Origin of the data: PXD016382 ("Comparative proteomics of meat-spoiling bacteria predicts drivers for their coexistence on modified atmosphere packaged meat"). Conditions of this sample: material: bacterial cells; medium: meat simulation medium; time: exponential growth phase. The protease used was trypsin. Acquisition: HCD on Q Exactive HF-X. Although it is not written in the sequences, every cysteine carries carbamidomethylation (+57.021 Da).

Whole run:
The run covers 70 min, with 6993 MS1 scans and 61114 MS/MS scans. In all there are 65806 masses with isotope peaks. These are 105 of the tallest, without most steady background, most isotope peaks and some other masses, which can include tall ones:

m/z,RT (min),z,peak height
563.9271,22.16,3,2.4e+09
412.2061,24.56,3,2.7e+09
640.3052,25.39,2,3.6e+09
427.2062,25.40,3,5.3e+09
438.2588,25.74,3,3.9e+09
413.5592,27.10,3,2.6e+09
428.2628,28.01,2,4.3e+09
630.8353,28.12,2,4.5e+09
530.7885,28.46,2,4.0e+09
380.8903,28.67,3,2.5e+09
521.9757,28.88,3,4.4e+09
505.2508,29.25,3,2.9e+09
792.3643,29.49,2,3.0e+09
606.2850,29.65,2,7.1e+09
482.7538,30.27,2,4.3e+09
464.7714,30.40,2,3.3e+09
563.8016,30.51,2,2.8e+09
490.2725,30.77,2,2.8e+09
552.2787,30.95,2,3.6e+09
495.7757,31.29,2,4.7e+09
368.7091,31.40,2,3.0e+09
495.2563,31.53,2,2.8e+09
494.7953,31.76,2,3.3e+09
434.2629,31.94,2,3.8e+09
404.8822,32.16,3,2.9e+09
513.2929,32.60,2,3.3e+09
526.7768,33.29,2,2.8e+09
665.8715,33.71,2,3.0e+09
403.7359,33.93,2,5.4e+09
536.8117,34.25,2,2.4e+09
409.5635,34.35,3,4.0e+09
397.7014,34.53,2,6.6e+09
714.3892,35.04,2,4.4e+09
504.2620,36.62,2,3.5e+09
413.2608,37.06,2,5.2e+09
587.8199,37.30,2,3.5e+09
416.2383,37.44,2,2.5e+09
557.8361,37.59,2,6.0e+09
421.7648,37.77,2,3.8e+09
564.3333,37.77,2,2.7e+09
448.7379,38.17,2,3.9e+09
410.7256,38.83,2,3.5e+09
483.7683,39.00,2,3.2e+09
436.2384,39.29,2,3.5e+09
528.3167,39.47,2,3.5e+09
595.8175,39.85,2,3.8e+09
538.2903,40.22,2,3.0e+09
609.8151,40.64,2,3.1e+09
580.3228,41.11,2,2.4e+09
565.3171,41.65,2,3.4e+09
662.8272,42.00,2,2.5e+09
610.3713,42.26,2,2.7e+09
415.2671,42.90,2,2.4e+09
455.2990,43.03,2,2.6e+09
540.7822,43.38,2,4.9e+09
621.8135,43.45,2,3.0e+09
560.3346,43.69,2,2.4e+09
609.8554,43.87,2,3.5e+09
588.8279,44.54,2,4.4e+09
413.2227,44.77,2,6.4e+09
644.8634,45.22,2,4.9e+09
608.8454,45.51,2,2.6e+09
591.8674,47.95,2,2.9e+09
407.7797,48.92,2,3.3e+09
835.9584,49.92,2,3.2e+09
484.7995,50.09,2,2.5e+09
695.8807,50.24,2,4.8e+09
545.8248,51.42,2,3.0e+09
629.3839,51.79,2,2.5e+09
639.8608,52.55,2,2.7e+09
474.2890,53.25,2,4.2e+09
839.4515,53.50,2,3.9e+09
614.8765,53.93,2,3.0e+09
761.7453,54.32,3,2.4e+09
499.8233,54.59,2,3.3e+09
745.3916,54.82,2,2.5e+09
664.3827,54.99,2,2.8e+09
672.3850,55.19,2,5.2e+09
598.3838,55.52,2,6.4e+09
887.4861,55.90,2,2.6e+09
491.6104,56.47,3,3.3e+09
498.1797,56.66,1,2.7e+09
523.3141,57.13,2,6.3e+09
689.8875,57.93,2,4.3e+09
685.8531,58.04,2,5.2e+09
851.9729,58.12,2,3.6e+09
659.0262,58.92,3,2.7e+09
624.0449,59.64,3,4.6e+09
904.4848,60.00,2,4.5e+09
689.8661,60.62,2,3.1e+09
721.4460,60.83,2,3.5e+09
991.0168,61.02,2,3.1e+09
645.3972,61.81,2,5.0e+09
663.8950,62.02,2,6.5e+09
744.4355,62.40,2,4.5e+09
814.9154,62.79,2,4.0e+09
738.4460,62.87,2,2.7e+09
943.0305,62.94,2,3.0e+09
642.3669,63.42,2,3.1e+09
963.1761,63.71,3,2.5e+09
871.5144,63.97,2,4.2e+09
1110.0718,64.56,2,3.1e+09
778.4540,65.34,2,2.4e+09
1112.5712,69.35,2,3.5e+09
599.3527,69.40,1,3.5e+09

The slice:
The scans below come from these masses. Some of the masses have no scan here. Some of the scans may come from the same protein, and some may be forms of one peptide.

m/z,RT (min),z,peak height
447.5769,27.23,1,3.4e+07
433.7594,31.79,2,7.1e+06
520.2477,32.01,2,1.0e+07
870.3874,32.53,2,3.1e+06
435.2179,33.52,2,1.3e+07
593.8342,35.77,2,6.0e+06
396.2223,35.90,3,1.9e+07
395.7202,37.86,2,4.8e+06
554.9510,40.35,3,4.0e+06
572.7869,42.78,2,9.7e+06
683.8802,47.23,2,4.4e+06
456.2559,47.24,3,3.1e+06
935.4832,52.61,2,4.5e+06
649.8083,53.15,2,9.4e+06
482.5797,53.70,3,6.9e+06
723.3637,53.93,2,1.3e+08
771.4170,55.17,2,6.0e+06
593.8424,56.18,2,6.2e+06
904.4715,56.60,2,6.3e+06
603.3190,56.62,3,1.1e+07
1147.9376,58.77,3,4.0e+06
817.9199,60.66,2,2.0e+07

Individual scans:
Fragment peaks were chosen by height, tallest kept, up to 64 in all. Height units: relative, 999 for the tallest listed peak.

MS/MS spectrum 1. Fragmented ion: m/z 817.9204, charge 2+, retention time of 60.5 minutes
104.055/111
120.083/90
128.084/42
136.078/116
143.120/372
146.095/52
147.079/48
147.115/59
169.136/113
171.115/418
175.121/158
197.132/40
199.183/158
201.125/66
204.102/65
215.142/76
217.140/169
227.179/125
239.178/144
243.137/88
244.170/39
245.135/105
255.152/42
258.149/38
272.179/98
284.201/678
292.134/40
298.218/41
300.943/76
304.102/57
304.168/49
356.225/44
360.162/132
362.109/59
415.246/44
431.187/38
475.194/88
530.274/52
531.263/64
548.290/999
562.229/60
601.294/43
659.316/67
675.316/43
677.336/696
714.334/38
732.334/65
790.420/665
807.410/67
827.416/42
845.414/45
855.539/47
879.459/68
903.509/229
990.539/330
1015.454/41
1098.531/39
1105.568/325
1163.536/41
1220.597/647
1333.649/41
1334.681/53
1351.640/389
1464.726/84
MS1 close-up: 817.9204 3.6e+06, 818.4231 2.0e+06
Interpreted peaks:
- y1 +R, 175.121
- y2 +E, 304.168
- y4 +PF, 548.290
- y5 +E, 677.336
- y6 +I, 790.420
- y7 +L, 903.509
- y8 +S, 990.539
- y9 +D, 1105.568
- y10 +D, 1220.597
- y11 +M, 1351.640
- y12 +L, 1464.726
- b2 +GI, 171.115
- b3 +L, 284.201
- b4 +M, 415.246
- b5 +D, 530.274
- b7 +DS, 732.334
- b8 +L, 845.414
- y4-17, 531.263
- b8-18, 827.416
- a2, 143.120
- int(IL-28), 199.183
- int(SL), 201.125
- int(IE-28), 215.142
- int(LM-28), 217.140
- int(IL), 227.179
- int(IE), 243.137
- int(LM), 245.135
- int(LIE), 356.225
- int(LMD), 360.162
- int(MDD), 362.109
- int(DDSL), 431.187
- int(LMDD), 475.194
- imm M, 104.055
- imm F, 120.083
Top hit: GILMDDSLIEPFER
Conf.: 99%

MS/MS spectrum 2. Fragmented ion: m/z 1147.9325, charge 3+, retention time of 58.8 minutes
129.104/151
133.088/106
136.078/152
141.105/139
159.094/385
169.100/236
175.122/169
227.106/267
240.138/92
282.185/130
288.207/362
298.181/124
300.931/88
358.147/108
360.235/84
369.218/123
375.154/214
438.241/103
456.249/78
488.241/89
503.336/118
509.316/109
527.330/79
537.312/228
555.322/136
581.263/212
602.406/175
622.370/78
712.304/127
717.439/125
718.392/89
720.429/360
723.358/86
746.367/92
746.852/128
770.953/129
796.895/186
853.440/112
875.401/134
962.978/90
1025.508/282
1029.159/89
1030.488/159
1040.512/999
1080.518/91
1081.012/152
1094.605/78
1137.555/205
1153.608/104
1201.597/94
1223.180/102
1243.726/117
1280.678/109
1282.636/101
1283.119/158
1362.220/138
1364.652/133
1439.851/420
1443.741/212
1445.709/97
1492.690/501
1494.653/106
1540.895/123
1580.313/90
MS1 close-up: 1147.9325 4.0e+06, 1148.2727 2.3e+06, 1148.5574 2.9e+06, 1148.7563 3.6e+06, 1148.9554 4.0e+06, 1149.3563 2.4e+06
Interpreted peaks:
- y1 +R, 175.122
- y4 +SLK, 503.336
- y5 +V, 602.406
- y6 +D, 717.439
- y11, 1243.726
- y11^2, 622.370
- y13 +PV, 1439.851
- y13^2, 720.429
- y14 +T, 1540.895
- y14^2, 770.953
- y20^2, 1094.605
- y23^2 +GSL, 1223.180
- y24^2 +D, 1280.678
- y25^2 +Y, 1362.220
- y26^2 +Y, 1443.741
- y29^2 +SSV, 1580.313
- b2 +AP, 169.100
- b3 +I, 282.185
- b4 +S, 369.218
- b5 +S, 456.249
- b6 +V, 555.322
- b7 +Y, 718.392
- b5-18, 438.241
- b6-18, 537.312
- a2, 141.105
- a6, 527.330
- int(PIS), 298.181
- imm Y, 136.078
Top hit: APISSVYYDGSLGEVAYQTPVGEQLVDVSLKR via the M+1 peak
Conf.: 90%

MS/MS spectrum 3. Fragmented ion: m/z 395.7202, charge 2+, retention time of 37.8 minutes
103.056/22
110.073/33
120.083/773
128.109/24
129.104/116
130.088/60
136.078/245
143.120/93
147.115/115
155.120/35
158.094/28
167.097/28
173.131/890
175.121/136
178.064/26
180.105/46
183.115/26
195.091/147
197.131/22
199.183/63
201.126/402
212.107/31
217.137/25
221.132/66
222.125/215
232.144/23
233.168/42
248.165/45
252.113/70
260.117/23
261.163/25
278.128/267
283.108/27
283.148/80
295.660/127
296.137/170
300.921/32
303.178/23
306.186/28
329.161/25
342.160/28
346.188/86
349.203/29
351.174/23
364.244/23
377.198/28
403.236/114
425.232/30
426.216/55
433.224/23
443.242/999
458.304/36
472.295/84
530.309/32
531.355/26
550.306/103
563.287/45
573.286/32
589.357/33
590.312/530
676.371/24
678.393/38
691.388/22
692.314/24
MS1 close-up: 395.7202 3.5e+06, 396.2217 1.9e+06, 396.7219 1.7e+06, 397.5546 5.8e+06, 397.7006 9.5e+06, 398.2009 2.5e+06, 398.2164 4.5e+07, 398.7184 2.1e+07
Interpreted peaks:
- y1 +R, 175.121
- y2 +G, 232.144
- y3 +N, 346.188
- y4 +P, 443.242
- y4^2, 222.125
- y5 +F, 590.312
- y5^2, 295.660
- b2 +SL, 201.126
- y1-17, 158.094
- y3-17, 329.161
- y4-18, 425.232
- y4-17, 426.216
- y5-17, 573.286
- b2-18, 183.115
- a2, 173.131
- int(PN), 212.107
- int(LF-28), 233.168
- int(LF), 261.163
- imm F, 120.083
Top hit: SLFPNGR
Conf.: 85%

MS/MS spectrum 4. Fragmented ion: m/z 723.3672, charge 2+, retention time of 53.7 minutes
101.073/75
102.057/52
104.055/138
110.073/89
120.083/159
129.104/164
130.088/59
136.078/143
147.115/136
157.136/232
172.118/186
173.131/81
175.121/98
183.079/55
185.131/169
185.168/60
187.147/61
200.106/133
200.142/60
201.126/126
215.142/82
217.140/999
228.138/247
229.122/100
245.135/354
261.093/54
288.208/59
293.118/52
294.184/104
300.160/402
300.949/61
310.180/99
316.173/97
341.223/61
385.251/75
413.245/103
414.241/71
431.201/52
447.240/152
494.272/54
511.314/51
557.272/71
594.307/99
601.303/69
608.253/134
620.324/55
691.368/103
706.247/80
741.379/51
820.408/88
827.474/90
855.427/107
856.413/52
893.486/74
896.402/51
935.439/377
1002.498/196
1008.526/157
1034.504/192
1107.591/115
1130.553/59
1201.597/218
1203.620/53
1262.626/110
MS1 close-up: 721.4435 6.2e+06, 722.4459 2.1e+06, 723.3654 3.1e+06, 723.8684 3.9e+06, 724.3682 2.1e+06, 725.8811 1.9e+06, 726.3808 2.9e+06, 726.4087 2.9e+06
Interpreted peaks:
- y1 +K, 147.115
- y2 +Y, 310.180
- y3 +H, 447.240
- y4 +F, 594.307
- y5 +F, 741.379
- y6 +N, 855.427
- y7 +F, 1002.498
- y8 +Q, 1130.553
- y9 +A, 1201.597
- y9^2, 601.303
- b2 +MI, 245.135
- b3 +A, 316.173
- y1-18, 129.104
- y1-17, 130.088
- y8-17^2, 557.272
- a2, 217.140
- int(IA-28), 157.136
- int(IA), 185.131
- int(AQ), 200.106
- imm Q, 101.073
- imm M, 104.055
- imm H, 110.073
- imm F, 120.083
- imm Y, 136.078
Top hit: MIAQFNFFHYK
Conf.: 99%

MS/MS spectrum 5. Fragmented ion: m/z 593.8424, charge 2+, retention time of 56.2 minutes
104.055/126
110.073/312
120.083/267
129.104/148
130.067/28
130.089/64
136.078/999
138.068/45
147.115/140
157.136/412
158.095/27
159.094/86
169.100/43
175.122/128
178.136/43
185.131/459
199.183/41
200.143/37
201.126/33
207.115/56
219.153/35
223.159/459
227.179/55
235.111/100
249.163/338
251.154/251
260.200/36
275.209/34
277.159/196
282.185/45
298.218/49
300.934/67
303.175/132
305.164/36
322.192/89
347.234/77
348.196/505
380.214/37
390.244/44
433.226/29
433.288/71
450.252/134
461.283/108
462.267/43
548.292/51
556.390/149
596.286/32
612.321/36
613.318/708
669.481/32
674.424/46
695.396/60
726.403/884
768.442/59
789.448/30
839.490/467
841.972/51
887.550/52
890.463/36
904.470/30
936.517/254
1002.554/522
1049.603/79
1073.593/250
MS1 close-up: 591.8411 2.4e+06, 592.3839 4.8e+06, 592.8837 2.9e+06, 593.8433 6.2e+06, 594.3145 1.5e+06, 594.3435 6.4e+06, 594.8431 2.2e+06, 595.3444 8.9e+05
Interpreted peaks:
- y1 +R, 175.122
- y2 +F, 322.192
- y3 +Q, 450.252
- y4 +Y, 613.318
- y5 +L, 726.403
- y6 +L, 839.490
- y7 +Y, 1002.554
- y8 +A, 1073.593
- b2 +IA, 185.131
- b3 +Y, 348.196
- b4 +L, 461.283
- y1-17, 158.095
- y2-17, 305.164
- y3-17, 433.226
- y4-17, 596.286
- a2, 157.136
- a4, 433.288
- int(LL-28), 199.183
- int(AY-28), 207.115
- int(LL), 227.179
- int(AY), 235.111
- int(YL-28), 249.163
- int(YL), 277.159
- int(YLL), 390.244
- imm F, 120.083
- imm Y, 136.078
Top hit: IAYLLYQFR
Conf.: 99%
Probably co-isolated: HIFDVLDSLK/2 at m/z 593.84, with y1 147.115, b2 251.154, y2 260.200, y3 347.234, b5 612.321, y7 789.448, y8 936.517, y9 1049.603

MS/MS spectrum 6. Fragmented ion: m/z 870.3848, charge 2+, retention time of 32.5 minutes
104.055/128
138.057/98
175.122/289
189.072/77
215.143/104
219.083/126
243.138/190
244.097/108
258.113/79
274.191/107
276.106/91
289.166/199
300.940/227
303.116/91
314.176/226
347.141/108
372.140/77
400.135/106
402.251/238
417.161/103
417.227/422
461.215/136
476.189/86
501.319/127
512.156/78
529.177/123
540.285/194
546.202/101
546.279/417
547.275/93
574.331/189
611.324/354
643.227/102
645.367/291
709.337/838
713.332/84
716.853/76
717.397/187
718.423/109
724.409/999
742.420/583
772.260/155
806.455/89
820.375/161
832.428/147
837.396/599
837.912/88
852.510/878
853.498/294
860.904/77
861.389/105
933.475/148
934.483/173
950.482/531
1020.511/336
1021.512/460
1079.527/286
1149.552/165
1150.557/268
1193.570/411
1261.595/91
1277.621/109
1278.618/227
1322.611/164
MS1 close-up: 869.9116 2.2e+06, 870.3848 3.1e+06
Interpreted peaks:
- y1 +R, 175.122
- y2 +N, 289.166
- y3 +Q, 417.227
- y5 +YE, 709.337
- y6 +Q, 837.396
- y7 +L, 950.482
- y8 +E, 1079.527
- y9 +N, 1193.570
- y10 +E, 1322.611
- b2 +MG, 189.072
- b3 +N, 303.116
- b4 +N, 417.161
- b5 +E, 546.202
- y6-17, 820.375
- b4-17, 400.135
- b5-17, 529.177
- b6-17, 643.227
- b7-17, 772.260
- imm M, 104.055
Top hit: MGNNENELQYEQNR via the M+1 peak
Conf.: 99%

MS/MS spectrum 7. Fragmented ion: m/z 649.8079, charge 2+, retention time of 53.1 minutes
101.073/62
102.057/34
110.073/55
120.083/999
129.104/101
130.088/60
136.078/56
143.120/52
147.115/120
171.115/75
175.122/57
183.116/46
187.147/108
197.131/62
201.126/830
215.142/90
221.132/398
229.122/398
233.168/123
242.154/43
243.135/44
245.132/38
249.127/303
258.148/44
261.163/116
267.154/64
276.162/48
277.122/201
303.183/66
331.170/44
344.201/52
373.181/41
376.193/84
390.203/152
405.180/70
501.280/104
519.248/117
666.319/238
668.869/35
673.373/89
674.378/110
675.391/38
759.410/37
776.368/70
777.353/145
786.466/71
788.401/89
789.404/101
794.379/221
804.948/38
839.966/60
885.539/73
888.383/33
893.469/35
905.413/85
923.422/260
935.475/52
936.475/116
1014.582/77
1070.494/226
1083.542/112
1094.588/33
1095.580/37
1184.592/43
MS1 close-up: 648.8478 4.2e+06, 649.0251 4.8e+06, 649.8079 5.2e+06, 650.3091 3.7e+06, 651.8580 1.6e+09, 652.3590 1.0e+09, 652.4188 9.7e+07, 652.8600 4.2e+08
Interpreted peaks:
- y1 +K, 147.115
- y2 +E, 276.162
- y3 +N, 390.203
- y4 +E, 519.248
- y5 +F, 666.319
- y6 +Q, 794.379
- y7 +E, 923.422
- y8 +F, 1070.494
- b2 +DL, 229.122
- b3 +F, 376.193
- y1-18, 129.104
- y1-17, 130.088
- y2-18, 258.148
- y3-17, 373.181
- y6-18, 776.368
- y6-17, 777.353
- y7-18, 905.413
- a2, 201.126
- int(LF-28), 233.168
- int(FE-28), 249.127
- int(LF), 261.163
- int(FE), 277.122
- int(FEQ), 405.180
- imm Q, 101.073
- imm E, 102.057
- imm F, 120.083
Top hit: DLFEQFENEK
Conf.: 99%

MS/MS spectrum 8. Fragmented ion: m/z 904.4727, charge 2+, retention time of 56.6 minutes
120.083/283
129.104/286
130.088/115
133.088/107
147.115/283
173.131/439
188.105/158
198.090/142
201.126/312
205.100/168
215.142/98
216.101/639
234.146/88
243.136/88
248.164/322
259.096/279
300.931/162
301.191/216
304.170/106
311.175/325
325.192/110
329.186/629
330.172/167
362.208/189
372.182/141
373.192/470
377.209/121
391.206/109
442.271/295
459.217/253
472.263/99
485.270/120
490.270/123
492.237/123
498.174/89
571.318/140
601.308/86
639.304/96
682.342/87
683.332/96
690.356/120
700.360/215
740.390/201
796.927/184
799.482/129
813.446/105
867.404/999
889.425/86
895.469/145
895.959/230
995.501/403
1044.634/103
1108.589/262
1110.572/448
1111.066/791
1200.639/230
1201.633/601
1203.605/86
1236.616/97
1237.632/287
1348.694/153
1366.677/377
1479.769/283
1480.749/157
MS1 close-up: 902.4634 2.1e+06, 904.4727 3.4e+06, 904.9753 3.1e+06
Interpreted peaks:
- y1 +K, 147.115
- y2 +T, 248.164
- y3 +E, 377.209
- y4 +D, 492.237
- y5 +F, 639.304
- y7 +PM, 867.404
- y8 +K, 995.501
- y9 +I, 1108.589
- y10 +E, 1237.632
- y11 +E, 1366.677
- y12 +L, 1479.769
- y12^2, 740.390
- y13^2 +L, 796.927
- b2 +NT, 216.101
- b3 +L, 329.186
- b4 +L, 442.271
- b5 +E, 571.318
- b6 +E, 700.360
- b7 +I, 813.446
- y1-18, 129.104
- y1-17, 130.088
- b2-18, 198.090
- b3-18, 311.175
- b6-17, 683.332
- a2, 188.105
- a3, 301.191
- prec-18^2, 895.469
- prec-17^2, 895.959
- int(TL), 215.142
- int(LE), 243.136
- int(EE), 259.096
- int(LEE), 372.182
- int(LLEE), 485.270
- imm F, 120.083
Top hit: NTLLEEIKPMFDETK
Conf.: 99%

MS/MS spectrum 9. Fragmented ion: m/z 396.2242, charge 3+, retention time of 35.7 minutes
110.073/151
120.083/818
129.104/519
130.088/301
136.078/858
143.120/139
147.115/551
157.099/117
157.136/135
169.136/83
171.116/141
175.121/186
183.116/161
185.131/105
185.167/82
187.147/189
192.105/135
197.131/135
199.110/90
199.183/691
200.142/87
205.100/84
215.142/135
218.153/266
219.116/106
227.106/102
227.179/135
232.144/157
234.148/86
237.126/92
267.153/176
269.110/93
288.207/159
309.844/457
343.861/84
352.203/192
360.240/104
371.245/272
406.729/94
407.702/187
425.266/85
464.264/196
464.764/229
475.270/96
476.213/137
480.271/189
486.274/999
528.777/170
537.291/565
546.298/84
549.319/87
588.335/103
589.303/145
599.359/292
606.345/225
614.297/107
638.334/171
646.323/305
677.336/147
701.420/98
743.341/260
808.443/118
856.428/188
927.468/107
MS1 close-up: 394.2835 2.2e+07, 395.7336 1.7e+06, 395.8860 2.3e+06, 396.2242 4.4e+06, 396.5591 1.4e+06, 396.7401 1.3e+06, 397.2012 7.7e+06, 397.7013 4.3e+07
Interpreted peaks:
- y1 +K, 147.115
- y2 +A, 218.153
- y8^2, 480.271
- y9^2 +N, 537.291
- b7, 856.428
- y1-18, 129.104
- y1-17, 130.088
- y9-17^2, 528.777
- a2, 200.142
Top hit: LNDRLDEIAK
Conf.: 99%

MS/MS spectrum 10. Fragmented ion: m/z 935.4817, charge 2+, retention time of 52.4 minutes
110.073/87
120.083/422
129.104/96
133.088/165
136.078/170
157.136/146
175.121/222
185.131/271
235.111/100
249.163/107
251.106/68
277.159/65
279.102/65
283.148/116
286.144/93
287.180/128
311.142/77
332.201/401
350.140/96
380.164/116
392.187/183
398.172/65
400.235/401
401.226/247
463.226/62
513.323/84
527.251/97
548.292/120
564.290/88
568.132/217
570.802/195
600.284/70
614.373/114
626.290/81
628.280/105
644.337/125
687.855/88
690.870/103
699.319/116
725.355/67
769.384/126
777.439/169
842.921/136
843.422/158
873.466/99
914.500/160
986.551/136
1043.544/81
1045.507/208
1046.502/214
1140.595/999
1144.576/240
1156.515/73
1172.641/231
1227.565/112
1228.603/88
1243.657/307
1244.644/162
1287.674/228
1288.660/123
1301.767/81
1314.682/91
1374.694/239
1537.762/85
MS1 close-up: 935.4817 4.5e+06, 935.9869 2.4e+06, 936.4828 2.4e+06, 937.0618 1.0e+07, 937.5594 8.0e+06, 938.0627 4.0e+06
Interpreted peaks:
- y1 +R, 175.121
- y3 +PQ, 400.235
- y4 +L, 513.323
- y5 +T, 614.373
- y6 +Y, 777.439
- y7 +H, 914.500
- y8 +E, 1043.544
- y9 +P, 1140.595
- y9^2, 570.802
- y10 +F, 1287.674
- y10^2, 644.337
- y11 +S, 1374.694
- y11^2, 687.855
- y12 +Y, 1537.762
- y12^2, 769.384
- y13^2 +F, 842.921
- b2 +AL, 185.131
- b3 +F, 332.201
- b5-18, 564.290
- a2, 157.136
- int(SF), 235.111
- int(YS), 251.106
- int(FY-28), 283.148
- int(FY), 311.142
- int(PEHYT), 628.280
- imm H, 110.073
- imm F, 120.083
- imm Y, 136.078
- y13^2 13C, 843.422
Top hit: ALFYSFPEHYTLPQR via the M+1 peak
Conf.: 99%

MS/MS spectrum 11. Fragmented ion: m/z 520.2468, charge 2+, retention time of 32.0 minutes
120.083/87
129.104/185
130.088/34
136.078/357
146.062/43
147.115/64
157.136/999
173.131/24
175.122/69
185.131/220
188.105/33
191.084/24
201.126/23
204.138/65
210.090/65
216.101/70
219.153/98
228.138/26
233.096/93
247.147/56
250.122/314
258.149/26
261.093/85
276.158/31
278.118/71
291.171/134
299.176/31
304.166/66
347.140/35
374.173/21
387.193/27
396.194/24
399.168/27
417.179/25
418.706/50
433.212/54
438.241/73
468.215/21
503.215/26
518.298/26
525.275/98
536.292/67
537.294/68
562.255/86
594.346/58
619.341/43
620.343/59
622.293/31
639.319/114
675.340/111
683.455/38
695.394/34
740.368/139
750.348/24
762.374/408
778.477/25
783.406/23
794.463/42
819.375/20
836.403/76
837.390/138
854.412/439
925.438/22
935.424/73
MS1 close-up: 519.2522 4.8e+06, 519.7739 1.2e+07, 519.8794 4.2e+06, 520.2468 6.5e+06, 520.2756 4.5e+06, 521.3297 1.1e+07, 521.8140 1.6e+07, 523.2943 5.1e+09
Interpreted peaks:
- y1 +R, 175.122
- y2 +E, 304.166
- y3 +E, 433.212
- y4 +E, 562.255
- y5 +L, 675.340
- y6 +S, 762.374
- y7 +Y, 925.438
- b2 +NY, 278.118
- b2-17, 261.093
- b3-18, 347.140
- a2, 250.122
- imm Y, 136.078
Top hit: NYSLEEER
Conf.: 99%
Probably co-isolated: AINTNSFSGK/2 at m/z 519.77, with y1 147.115, b2 185.131, y2 204.138, y3 291.171, b3 299.176, y4 438.241, y5 525.275, y6 639.319, y7 740.368, y8 854.412

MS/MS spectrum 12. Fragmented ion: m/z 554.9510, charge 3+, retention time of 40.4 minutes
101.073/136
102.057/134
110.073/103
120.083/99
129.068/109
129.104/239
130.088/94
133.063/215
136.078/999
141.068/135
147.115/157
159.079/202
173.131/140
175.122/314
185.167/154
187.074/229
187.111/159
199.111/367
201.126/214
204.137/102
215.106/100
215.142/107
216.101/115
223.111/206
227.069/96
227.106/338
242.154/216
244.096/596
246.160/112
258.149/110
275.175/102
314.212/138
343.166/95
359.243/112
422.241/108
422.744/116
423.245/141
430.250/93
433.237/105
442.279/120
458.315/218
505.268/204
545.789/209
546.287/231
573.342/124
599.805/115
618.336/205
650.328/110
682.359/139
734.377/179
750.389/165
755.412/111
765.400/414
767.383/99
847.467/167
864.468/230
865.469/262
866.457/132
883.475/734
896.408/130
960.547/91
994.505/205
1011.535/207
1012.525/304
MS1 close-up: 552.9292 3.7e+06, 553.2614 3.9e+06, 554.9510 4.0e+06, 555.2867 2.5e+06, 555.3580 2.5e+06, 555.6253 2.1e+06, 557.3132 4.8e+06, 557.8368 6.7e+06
Interpreted peaks:
- y1 +K, 147.115
- y2 +Q, 275.175
- y4 +TE, 505.268
- y9^2, 599.805
- y10^2 +T, 650.328
- y12^2 +SI, 750.389
- y1-18, 129.104
- y1-17, 130.088
- y2-17, 258.149
- a2, 223.111
- imm Q, 101.073
- imm E, 102.057
- imm H, 110.073
- imm Y, 136.078
Top hit: YSITHEQWITEQK
Conf.: 99%

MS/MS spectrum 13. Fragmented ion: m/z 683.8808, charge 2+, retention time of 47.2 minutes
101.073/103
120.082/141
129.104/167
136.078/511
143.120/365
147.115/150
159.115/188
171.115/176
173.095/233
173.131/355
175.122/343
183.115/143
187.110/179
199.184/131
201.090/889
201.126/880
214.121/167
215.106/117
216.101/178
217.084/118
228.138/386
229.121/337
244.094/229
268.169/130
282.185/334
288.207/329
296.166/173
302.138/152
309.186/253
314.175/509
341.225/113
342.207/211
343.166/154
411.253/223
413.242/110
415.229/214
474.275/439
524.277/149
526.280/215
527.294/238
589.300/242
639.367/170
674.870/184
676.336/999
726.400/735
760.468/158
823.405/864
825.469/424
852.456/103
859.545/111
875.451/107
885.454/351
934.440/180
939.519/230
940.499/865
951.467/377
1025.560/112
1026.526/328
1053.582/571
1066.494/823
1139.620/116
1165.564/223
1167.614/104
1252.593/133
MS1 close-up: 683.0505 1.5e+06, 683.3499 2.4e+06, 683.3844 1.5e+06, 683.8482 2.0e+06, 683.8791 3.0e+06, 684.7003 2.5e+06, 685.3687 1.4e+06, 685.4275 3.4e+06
Interpreted peaks:
- y1 +R, 175.122
- y3 +HV, 411.253
- y4 +D, 526.280
- y5 +I, 639.367
- y6 +S, 726.400
- y7 +V, 825.469
- y7^2, 413.242
- y8 +D, 940.499
- y9 +L, 1053.582
- y9^2, 527.294
- b2 +EA, 201.090
- b3 +I, 314.175
- b3-18, 296.166
- b5-18, 524.277
- a2, 173.095
- prec-18^2, 674.870
- int(DVS), 302.138
- int(ILD), 342.207
Top hit: EAILDVSIDHVR
Conf.: 99%
Probably co-isolated: LSVDQFSDGEIR/2 at m/z 683.35, with b2 201.126, y2 288.207, y4 474.275, y5 589.300, y6 676.336, y7 823.405, y8 951.467, y9 1066.494, y10 1165.564, y11 1252.593

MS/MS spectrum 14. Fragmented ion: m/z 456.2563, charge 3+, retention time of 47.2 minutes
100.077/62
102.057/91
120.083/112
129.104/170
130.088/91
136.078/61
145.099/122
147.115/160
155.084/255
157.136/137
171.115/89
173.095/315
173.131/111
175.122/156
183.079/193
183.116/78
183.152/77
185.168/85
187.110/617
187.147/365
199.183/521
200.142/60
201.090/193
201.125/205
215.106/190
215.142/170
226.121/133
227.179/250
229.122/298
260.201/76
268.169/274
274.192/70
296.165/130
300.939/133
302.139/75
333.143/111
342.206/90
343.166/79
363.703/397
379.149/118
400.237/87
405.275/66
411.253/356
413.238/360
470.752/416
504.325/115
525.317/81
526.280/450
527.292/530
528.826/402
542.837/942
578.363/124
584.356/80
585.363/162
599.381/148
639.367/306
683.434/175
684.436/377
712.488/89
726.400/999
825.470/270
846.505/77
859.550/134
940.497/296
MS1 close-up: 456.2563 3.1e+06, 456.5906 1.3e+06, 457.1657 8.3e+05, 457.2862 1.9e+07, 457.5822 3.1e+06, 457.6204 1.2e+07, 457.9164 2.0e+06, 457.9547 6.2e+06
The same neutral mass as scan 13, in a different charge state and at about the same time. The peaks in common include scan 13's y3, y4, y5, y6, y7, y7^2, y8 and y9^2.
Interpreted peaks:
- y1 +R, 175.122
- y2 +V, 274.192
- y3 +H, 411.253
- y4 +D, 526.280
- y5 +I, 639.367
- y6 +S, 726.400
- y6^2, 363.703
- y7 +V, 825.470
- y7^2, 413.238
- y8 +D, 940.497
- y8^2, 470.752
- y9^2 +L, 527.292
- b2 +EA, 201.090
- b2-18, 183.079
- b3-18, 296.165
- a1, 102.057
- a2, 173.095
- int(DVS), 302.139
- int(ILD), 342.206
Top hit: EAILDVSIDHVR
Conf.: 99%

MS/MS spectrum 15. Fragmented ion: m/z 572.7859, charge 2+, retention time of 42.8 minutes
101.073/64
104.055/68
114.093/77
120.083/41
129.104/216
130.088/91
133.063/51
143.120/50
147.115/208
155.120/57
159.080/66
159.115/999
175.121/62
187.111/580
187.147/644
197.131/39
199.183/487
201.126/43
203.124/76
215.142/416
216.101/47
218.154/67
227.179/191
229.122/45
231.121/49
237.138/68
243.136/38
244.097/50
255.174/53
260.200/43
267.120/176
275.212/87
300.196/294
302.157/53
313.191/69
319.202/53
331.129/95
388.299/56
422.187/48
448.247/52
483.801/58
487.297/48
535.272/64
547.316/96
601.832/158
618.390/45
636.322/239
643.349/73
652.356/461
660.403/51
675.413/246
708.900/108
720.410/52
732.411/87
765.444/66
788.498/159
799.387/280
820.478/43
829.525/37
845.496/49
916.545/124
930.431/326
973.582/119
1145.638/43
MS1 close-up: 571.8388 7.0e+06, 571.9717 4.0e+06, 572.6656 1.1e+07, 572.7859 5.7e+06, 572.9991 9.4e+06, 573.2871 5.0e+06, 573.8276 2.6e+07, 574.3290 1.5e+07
Interpreted peaks:
- y1 +R, 175.121
- y3 +CS, 422.187
- y4 +I, 535.272
- y5 +T, 636.322
- y6 +Y, 799.387
- y7 +M, 930.431
- b2 +TL, 215.142
- b2-18, 197.131
- a2, 187.147
- imm M, 104.055
Top hit: TLMYTICSR
Conf.: 99%

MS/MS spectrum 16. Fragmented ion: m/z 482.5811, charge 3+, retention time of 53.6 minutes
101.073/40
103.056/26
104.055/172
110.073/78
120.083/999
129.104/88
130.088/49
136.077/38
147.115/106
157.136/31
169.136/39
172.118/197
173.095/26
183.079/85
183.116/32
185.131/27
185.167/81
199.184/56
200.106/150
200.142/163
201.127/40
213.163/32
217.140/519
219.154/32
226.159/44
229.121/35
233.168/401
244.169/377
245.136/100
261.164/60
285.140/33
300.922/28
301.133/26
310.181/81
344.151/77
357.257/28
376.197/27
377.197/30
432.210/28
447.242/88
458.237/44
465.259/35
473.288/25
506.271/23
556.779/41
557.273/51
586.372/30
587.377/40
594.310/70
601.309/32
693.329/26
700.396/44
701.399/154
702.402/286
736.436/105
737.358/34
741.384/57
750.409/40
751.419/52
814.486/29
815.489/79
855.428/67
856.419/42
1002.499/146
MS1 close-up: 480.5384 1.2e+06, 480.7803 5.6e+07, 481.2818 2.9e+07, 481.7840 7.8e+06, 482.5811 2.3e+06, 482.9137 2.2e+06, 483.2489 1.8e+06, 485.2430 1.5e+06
The same neutral mass as scan 4, at another charge and at about the same time. The peaks in common include that scan's b2, y1, y2, y3, y4, y5, y6 and y7.
Interpreted peaks:
- y1 +K, 147.115
- y2 +Y, 310.181
- y3 +H, 447.242
- y4 +F, 594.310
- y5 +F, 741.384
- y6 +N, 855.428
- y7 +F, 1002.499
- b2 +MI, 245.136
- y1-18, 129.104
- y1-17, 130.088
- y8-17^2, 557.273
- a2, 217.140
- int(IA-28), 157.136
- int(IA), 185.131
- int(AQ), 200.106
- int(FH), 285.140
- int(HY), 301.133
- int(FFH), 432.210
- imm Q, 101.073
- imm M, 104.055
- imm H, 110.073
- imm F, 120.083
- imm Y, 136.077
Top hit: MIAQFNFFHYK
Conf.: 99%

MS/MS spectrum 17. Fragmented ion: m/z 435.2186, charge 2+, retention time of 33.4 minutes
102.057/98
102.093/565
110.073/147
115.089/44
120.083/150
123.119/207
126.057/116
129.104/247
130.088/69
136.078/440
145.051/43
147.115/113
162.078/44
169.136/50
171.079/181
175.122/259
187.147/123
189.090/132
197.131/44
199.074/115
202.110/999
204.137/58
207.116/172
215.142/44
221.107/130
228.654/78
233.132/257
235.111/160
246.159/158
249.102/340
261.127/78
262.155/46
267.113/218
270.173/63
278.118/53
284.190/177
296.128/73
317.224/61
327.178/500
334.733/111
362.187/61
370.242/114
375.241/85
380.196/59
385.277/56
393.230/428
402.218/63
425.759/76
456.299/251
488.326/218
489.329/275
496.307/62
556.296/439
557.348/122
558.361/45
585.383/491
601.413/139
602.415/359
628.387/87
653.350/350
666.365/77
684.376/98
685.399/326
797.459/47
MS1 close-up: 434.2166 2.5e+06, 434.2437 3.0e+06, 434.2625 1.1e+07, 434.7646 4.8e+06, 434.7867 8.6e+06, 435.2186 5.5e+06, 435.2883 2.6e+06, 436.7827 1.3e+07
Interpreted peaks:
- y1 +R, 175.122
- y2 +A, 246.159
- y3 +F, 393.230
- y4 +Y, 556.296
- y5 +P, 653.350
- y5^2, 327.178
- b2-18, 199.074
- b3-18, 296.128
- a1, 102.057
- a2, 189.090
- imm F, 120.083
- imm Y, 136.078
Top hit: ESPYFAR
Conf.: 95%
Probably co-isolated: EHILLSR/2 at m/z 434.26, with y2 262.155, b2 267.113, y3 375.241, b3 380.196, y4 488.326, y5 601.413

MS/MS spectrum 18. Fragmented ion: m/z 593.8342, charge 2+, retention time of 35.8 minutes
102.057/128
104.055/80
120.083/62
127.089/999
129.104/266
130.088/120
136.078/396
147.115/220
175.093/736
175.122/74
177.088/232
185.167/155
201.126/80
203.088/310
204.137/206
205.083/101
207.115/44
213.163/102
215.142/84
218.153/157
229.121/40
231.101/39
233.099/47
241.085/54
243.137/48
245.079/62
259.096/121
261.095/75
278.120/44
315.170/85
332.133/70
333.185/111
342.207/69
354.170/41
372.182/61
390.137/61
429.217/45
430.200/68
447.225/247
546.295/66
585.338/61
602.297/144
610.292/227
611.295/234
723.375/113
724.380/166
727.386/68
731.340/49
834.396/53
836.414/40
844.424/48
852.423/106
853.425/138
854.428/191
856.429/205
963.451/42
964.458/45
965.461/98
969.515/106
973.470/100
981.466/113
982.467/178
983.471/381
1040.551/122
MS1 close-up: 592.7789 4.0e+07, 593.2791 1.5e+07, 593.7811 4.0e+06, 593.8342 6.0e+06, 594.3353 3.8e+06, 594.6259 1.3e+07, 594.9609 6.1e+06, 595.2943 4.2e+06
The same neutral mass as scan 9, in a different charge state and at about the same time. The peaks in common include that scan's b7, y1 and y2.
Interpreted peaks:
- y1 +K, 147.115
- y2 +A, 218.153
- b6, 727.386
- b7 +E, 856.429
- b8 +I, 969.515
- b9 +A, 1040.551
- y1-18, 129.104
- y1-17, 130.088
- y2-17, 201.126
- a3, 315.170
- imm E, 102.057
Top hit: LNDRLDEIAK
Conf.: 90%
Probably co-isolated: AMEELYNEGK/2 at m/z 592.27, with b2 203.088, y2 204.137, b3 332.133, y4 447.225, y5 610.292, y6 723.375, y7 852.423, y8 981.466

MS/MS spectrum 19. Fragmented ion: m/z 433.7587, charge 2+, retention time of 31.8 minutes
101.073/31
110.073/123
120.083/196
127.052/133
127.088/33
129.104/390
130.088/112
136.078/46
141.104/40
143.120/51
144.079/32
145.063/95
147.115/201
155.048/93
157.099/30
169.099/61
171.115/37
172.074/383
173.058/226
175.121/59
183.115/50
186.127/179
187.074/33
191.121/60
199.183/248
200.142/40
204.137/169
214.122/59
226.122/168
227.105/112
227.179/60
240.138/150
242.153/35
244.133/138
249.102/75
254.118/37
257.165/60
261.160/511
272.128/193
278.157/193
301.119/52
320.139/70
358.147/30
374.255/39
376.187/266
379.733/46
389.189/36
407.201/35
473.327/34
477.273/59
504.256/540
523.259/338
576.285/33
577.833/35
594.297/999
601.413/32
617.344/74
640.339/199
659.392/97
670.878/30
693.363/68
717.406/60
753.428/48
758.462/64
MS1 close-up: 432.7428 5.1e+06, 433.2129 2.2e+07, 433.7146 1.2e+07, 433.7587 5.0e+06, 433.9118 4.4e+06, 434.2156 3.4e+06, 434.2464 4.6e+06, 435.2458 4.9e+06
Interpreted peaks:
- y1 +K, 147.115
- y4 +TTQ, 477.273
- y5 +Y, 640.339
- y6 +L, 753.428
- b2 +LL, 227.179
- y1-18, 129.104
- y1-17, 130.088
- y2-18, 257.165
- a2, 199.183
- imm Q, 101.073
- imm Y, 136.078
Top hit: LLYTTQK
Conf.: 75%
Probably co-isolated: DGVAFDGGK/2 at m/z 433.21, with b2 173.058, y2 204.137, y3 261.160, b3 272.128, y4 376.187, y5 523.259, y6 594.297, y7 693.363

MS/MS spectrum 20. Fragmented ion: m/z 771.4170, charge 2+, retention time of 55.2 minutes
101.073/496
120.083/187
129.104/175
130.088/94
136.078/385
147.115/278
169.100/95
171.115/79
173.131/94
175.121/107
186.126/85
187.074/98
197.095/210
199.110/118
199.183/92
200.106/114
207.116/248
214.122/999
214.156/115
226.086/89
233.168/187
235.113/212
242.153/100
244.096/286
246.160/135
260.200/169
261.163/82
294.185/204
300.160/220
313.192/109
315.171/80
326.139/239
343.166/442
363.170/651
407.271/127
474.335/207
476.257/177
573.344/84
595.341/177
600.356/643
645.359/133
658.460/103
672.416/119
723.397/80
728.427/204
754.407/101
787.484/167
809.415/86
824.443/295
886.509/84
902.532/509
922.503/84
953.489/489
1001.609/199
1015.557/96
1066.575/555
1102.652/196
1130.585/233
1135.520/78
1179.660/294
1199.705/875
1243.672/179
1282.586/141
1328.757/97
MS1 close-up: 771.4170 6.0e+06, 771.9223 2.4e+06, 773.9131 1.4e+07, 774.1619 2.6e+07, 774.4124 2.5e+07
Interpreted peaks:
- y1 +K, 147.115
- y2 +F, 294.185
- y3 +I, 407.271
- y5 +GM, 595.341
- y6 +Q, 723.397
- y7 +T, 824.443
- y8 +E, 953.489
- y9 +L, 1066.575
- y10 +L, 1179.660
- b2 +YA, 235.113
- b3 +Q, 363.170
- b4 +L, 476.257
- y1-18, 129.104
- y1-17, 130.088
- y11-18^2, 645.359
- a2, 207.116
- int(AQL), 313.192
- imm Q, 101.073
- imm F, 120.083
- imm Y, 136.078
Top hit: YAQLLETQGMIFK
Conf.: 99%
Probably co-isolated: DAILDEDVVVIDAR/2 at m/z 771.91, with y1 175.121, b2 187.074, y2 246.160, b3 300.160, y5 573.344, y6 672.416, y8 886.509, y9 1015.557, y10 1130.585, y11 1243.672

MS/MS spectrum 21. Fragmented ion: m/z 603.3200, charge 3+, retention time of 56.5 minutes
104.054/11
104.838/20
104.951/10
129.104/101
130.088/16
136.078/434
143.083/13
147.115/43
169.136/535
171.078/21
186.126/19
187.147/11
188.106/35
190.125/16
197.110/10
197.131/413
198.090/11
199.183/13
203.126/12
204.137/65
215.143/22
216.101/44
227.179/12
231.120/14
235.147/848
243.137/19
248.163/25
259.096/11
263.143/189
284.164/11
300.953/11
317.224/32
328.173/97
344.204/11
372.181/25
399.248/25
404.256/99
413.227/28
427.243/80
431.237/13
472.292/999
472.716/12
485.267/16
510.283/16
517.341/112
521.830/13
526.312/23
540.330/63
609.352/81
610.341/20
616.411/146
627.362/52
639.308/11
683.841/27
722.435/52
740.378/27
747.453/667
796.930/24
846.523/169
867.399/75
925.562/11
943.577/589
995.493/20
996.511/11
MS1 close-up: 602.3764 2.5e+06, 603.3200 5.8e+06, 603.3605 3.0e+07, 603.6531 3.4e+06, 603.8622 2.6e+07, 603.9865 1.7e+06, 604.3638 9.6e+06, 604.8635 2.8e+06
The same neutral mass as scan 8, in a different charge state and at about the same time. Recurring here: that scan's b2, y1, y2, y5, y7, y8, y12^2 and y13^2.
Interpreted peaks:
- y1 +K, 147.115
- y2 +T, 248.163
- y5 +FDE, 639.308
- y7 +PM, 867.399
- y8 +K, 995.493
- y11^2 +EEI, 683.841
- y12^2 +L, 740.378
- y13^2 +L, 796.930
- b2 +NT, 216.101
- y1-18, 129.104
- y1-17, 130.088
- b2-18, 198.090
- a2, 188.106
- imm M, 104.054
Top hit: NTLLEEIKPMFDETK
Conf.: 90%

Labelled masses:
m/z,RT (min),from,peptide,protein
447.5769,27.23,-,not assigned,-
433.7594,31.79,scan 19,LLYTTQK (uncertain),"DNA helicase UvrD (A0A7Z8CY27), if the peptide is right"
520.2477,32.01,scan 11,NYSLEEER,DNA helicase UvrD (A0A7Z8CY27)
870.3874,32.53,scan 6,MGNNENELQYEQNR via the M+1 peak,DNA helicase UvrD (A0A7Z8CY27)
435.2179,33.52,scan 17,ESPYFAR,DNA helicase UvrD (A0A7Z8CY27)
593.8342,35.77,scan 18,LNDRLDEIAK,DNA helicase UvrD (A0A7Z8CY27)
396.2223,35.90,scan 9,LNDRLDEIAK,DNA helicase UvrD (A0A7Z8CY27)
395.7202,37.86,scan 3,SLFPNGR,DNA helicase UvrD (A0A7Z8CY27)
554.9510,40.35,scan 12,YSITHEQWITEQK,DNA helicase UvrD (A0A7Z8CY27)
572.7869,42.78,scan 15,TLMYTICSR,DNA helicase UvrD (A0A7Z8CY27)
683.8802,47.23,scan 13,EAILDVSIDHVR,DNA helicase UvrD (A0A7Z8CY27)
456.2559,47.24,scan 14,EAILDVSIDHVR,DNA helicase UvrD (A0A7Z8CY27)
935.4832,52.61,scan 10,ALFYSFPEHYTLPQR via the M+1 peak,DNA helicase UvrD (A0A7Z8CY27)
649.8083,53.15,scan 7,DLFEQFENEK,DNA helicase UvrD (A0A7Z8CY27)
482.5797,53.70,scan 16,MIAQFNFFHYK,DNA helicase UvrD (A0A7Z8CY27)
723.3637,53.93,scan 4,MIAQFNFFHYK,DNA helicase UvrD (A0A7Z8CY27)
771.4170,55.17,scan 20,YAQLLETQGMIFK,DNA helicase UvrD (A0A7Z8CY27)
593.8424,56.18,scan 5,IAYLLYQFR,DNA helicase UvrD (A0A7Z8CY27)
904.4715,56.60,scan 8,NTLLEEIKPMFDETK,DNA helicase UvrD (A0A7Z8CY27)
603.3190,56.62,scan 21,NTLLEEIKPMFDETK,DNA helicase UvrD (A0A7Z8CY27)
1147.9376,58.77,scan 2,APISSVYYDGSLGEVAYQTPVGEQLVDVSLKR via the M+1 peak,DNA helicase UvrD (A0A7Z8CY27)
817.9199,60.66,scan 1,GILMDDSLIEPFER,DNA helicase UvrD (A0A7Z8CY27)

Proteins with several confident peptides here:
- Scans 1, 2, 3, 4, 5, 6, 7, 8, 9, 10, 11, 12, 13, 14, 15, 16, 17, 18, 20 and 21: 16 peptides of DNA helicase UvrD (CKN69_08595, A0A7Z8CY27). These scans cover residues 1-14, 26-37, 97-103, 137-168, 245-253, 306-315, 338-350, 367-381, 389-398, 453-463, 482-494, 550-556, 575-589, 611-624 and 720-736 of its 764 residues. Scan 19 may belong here too.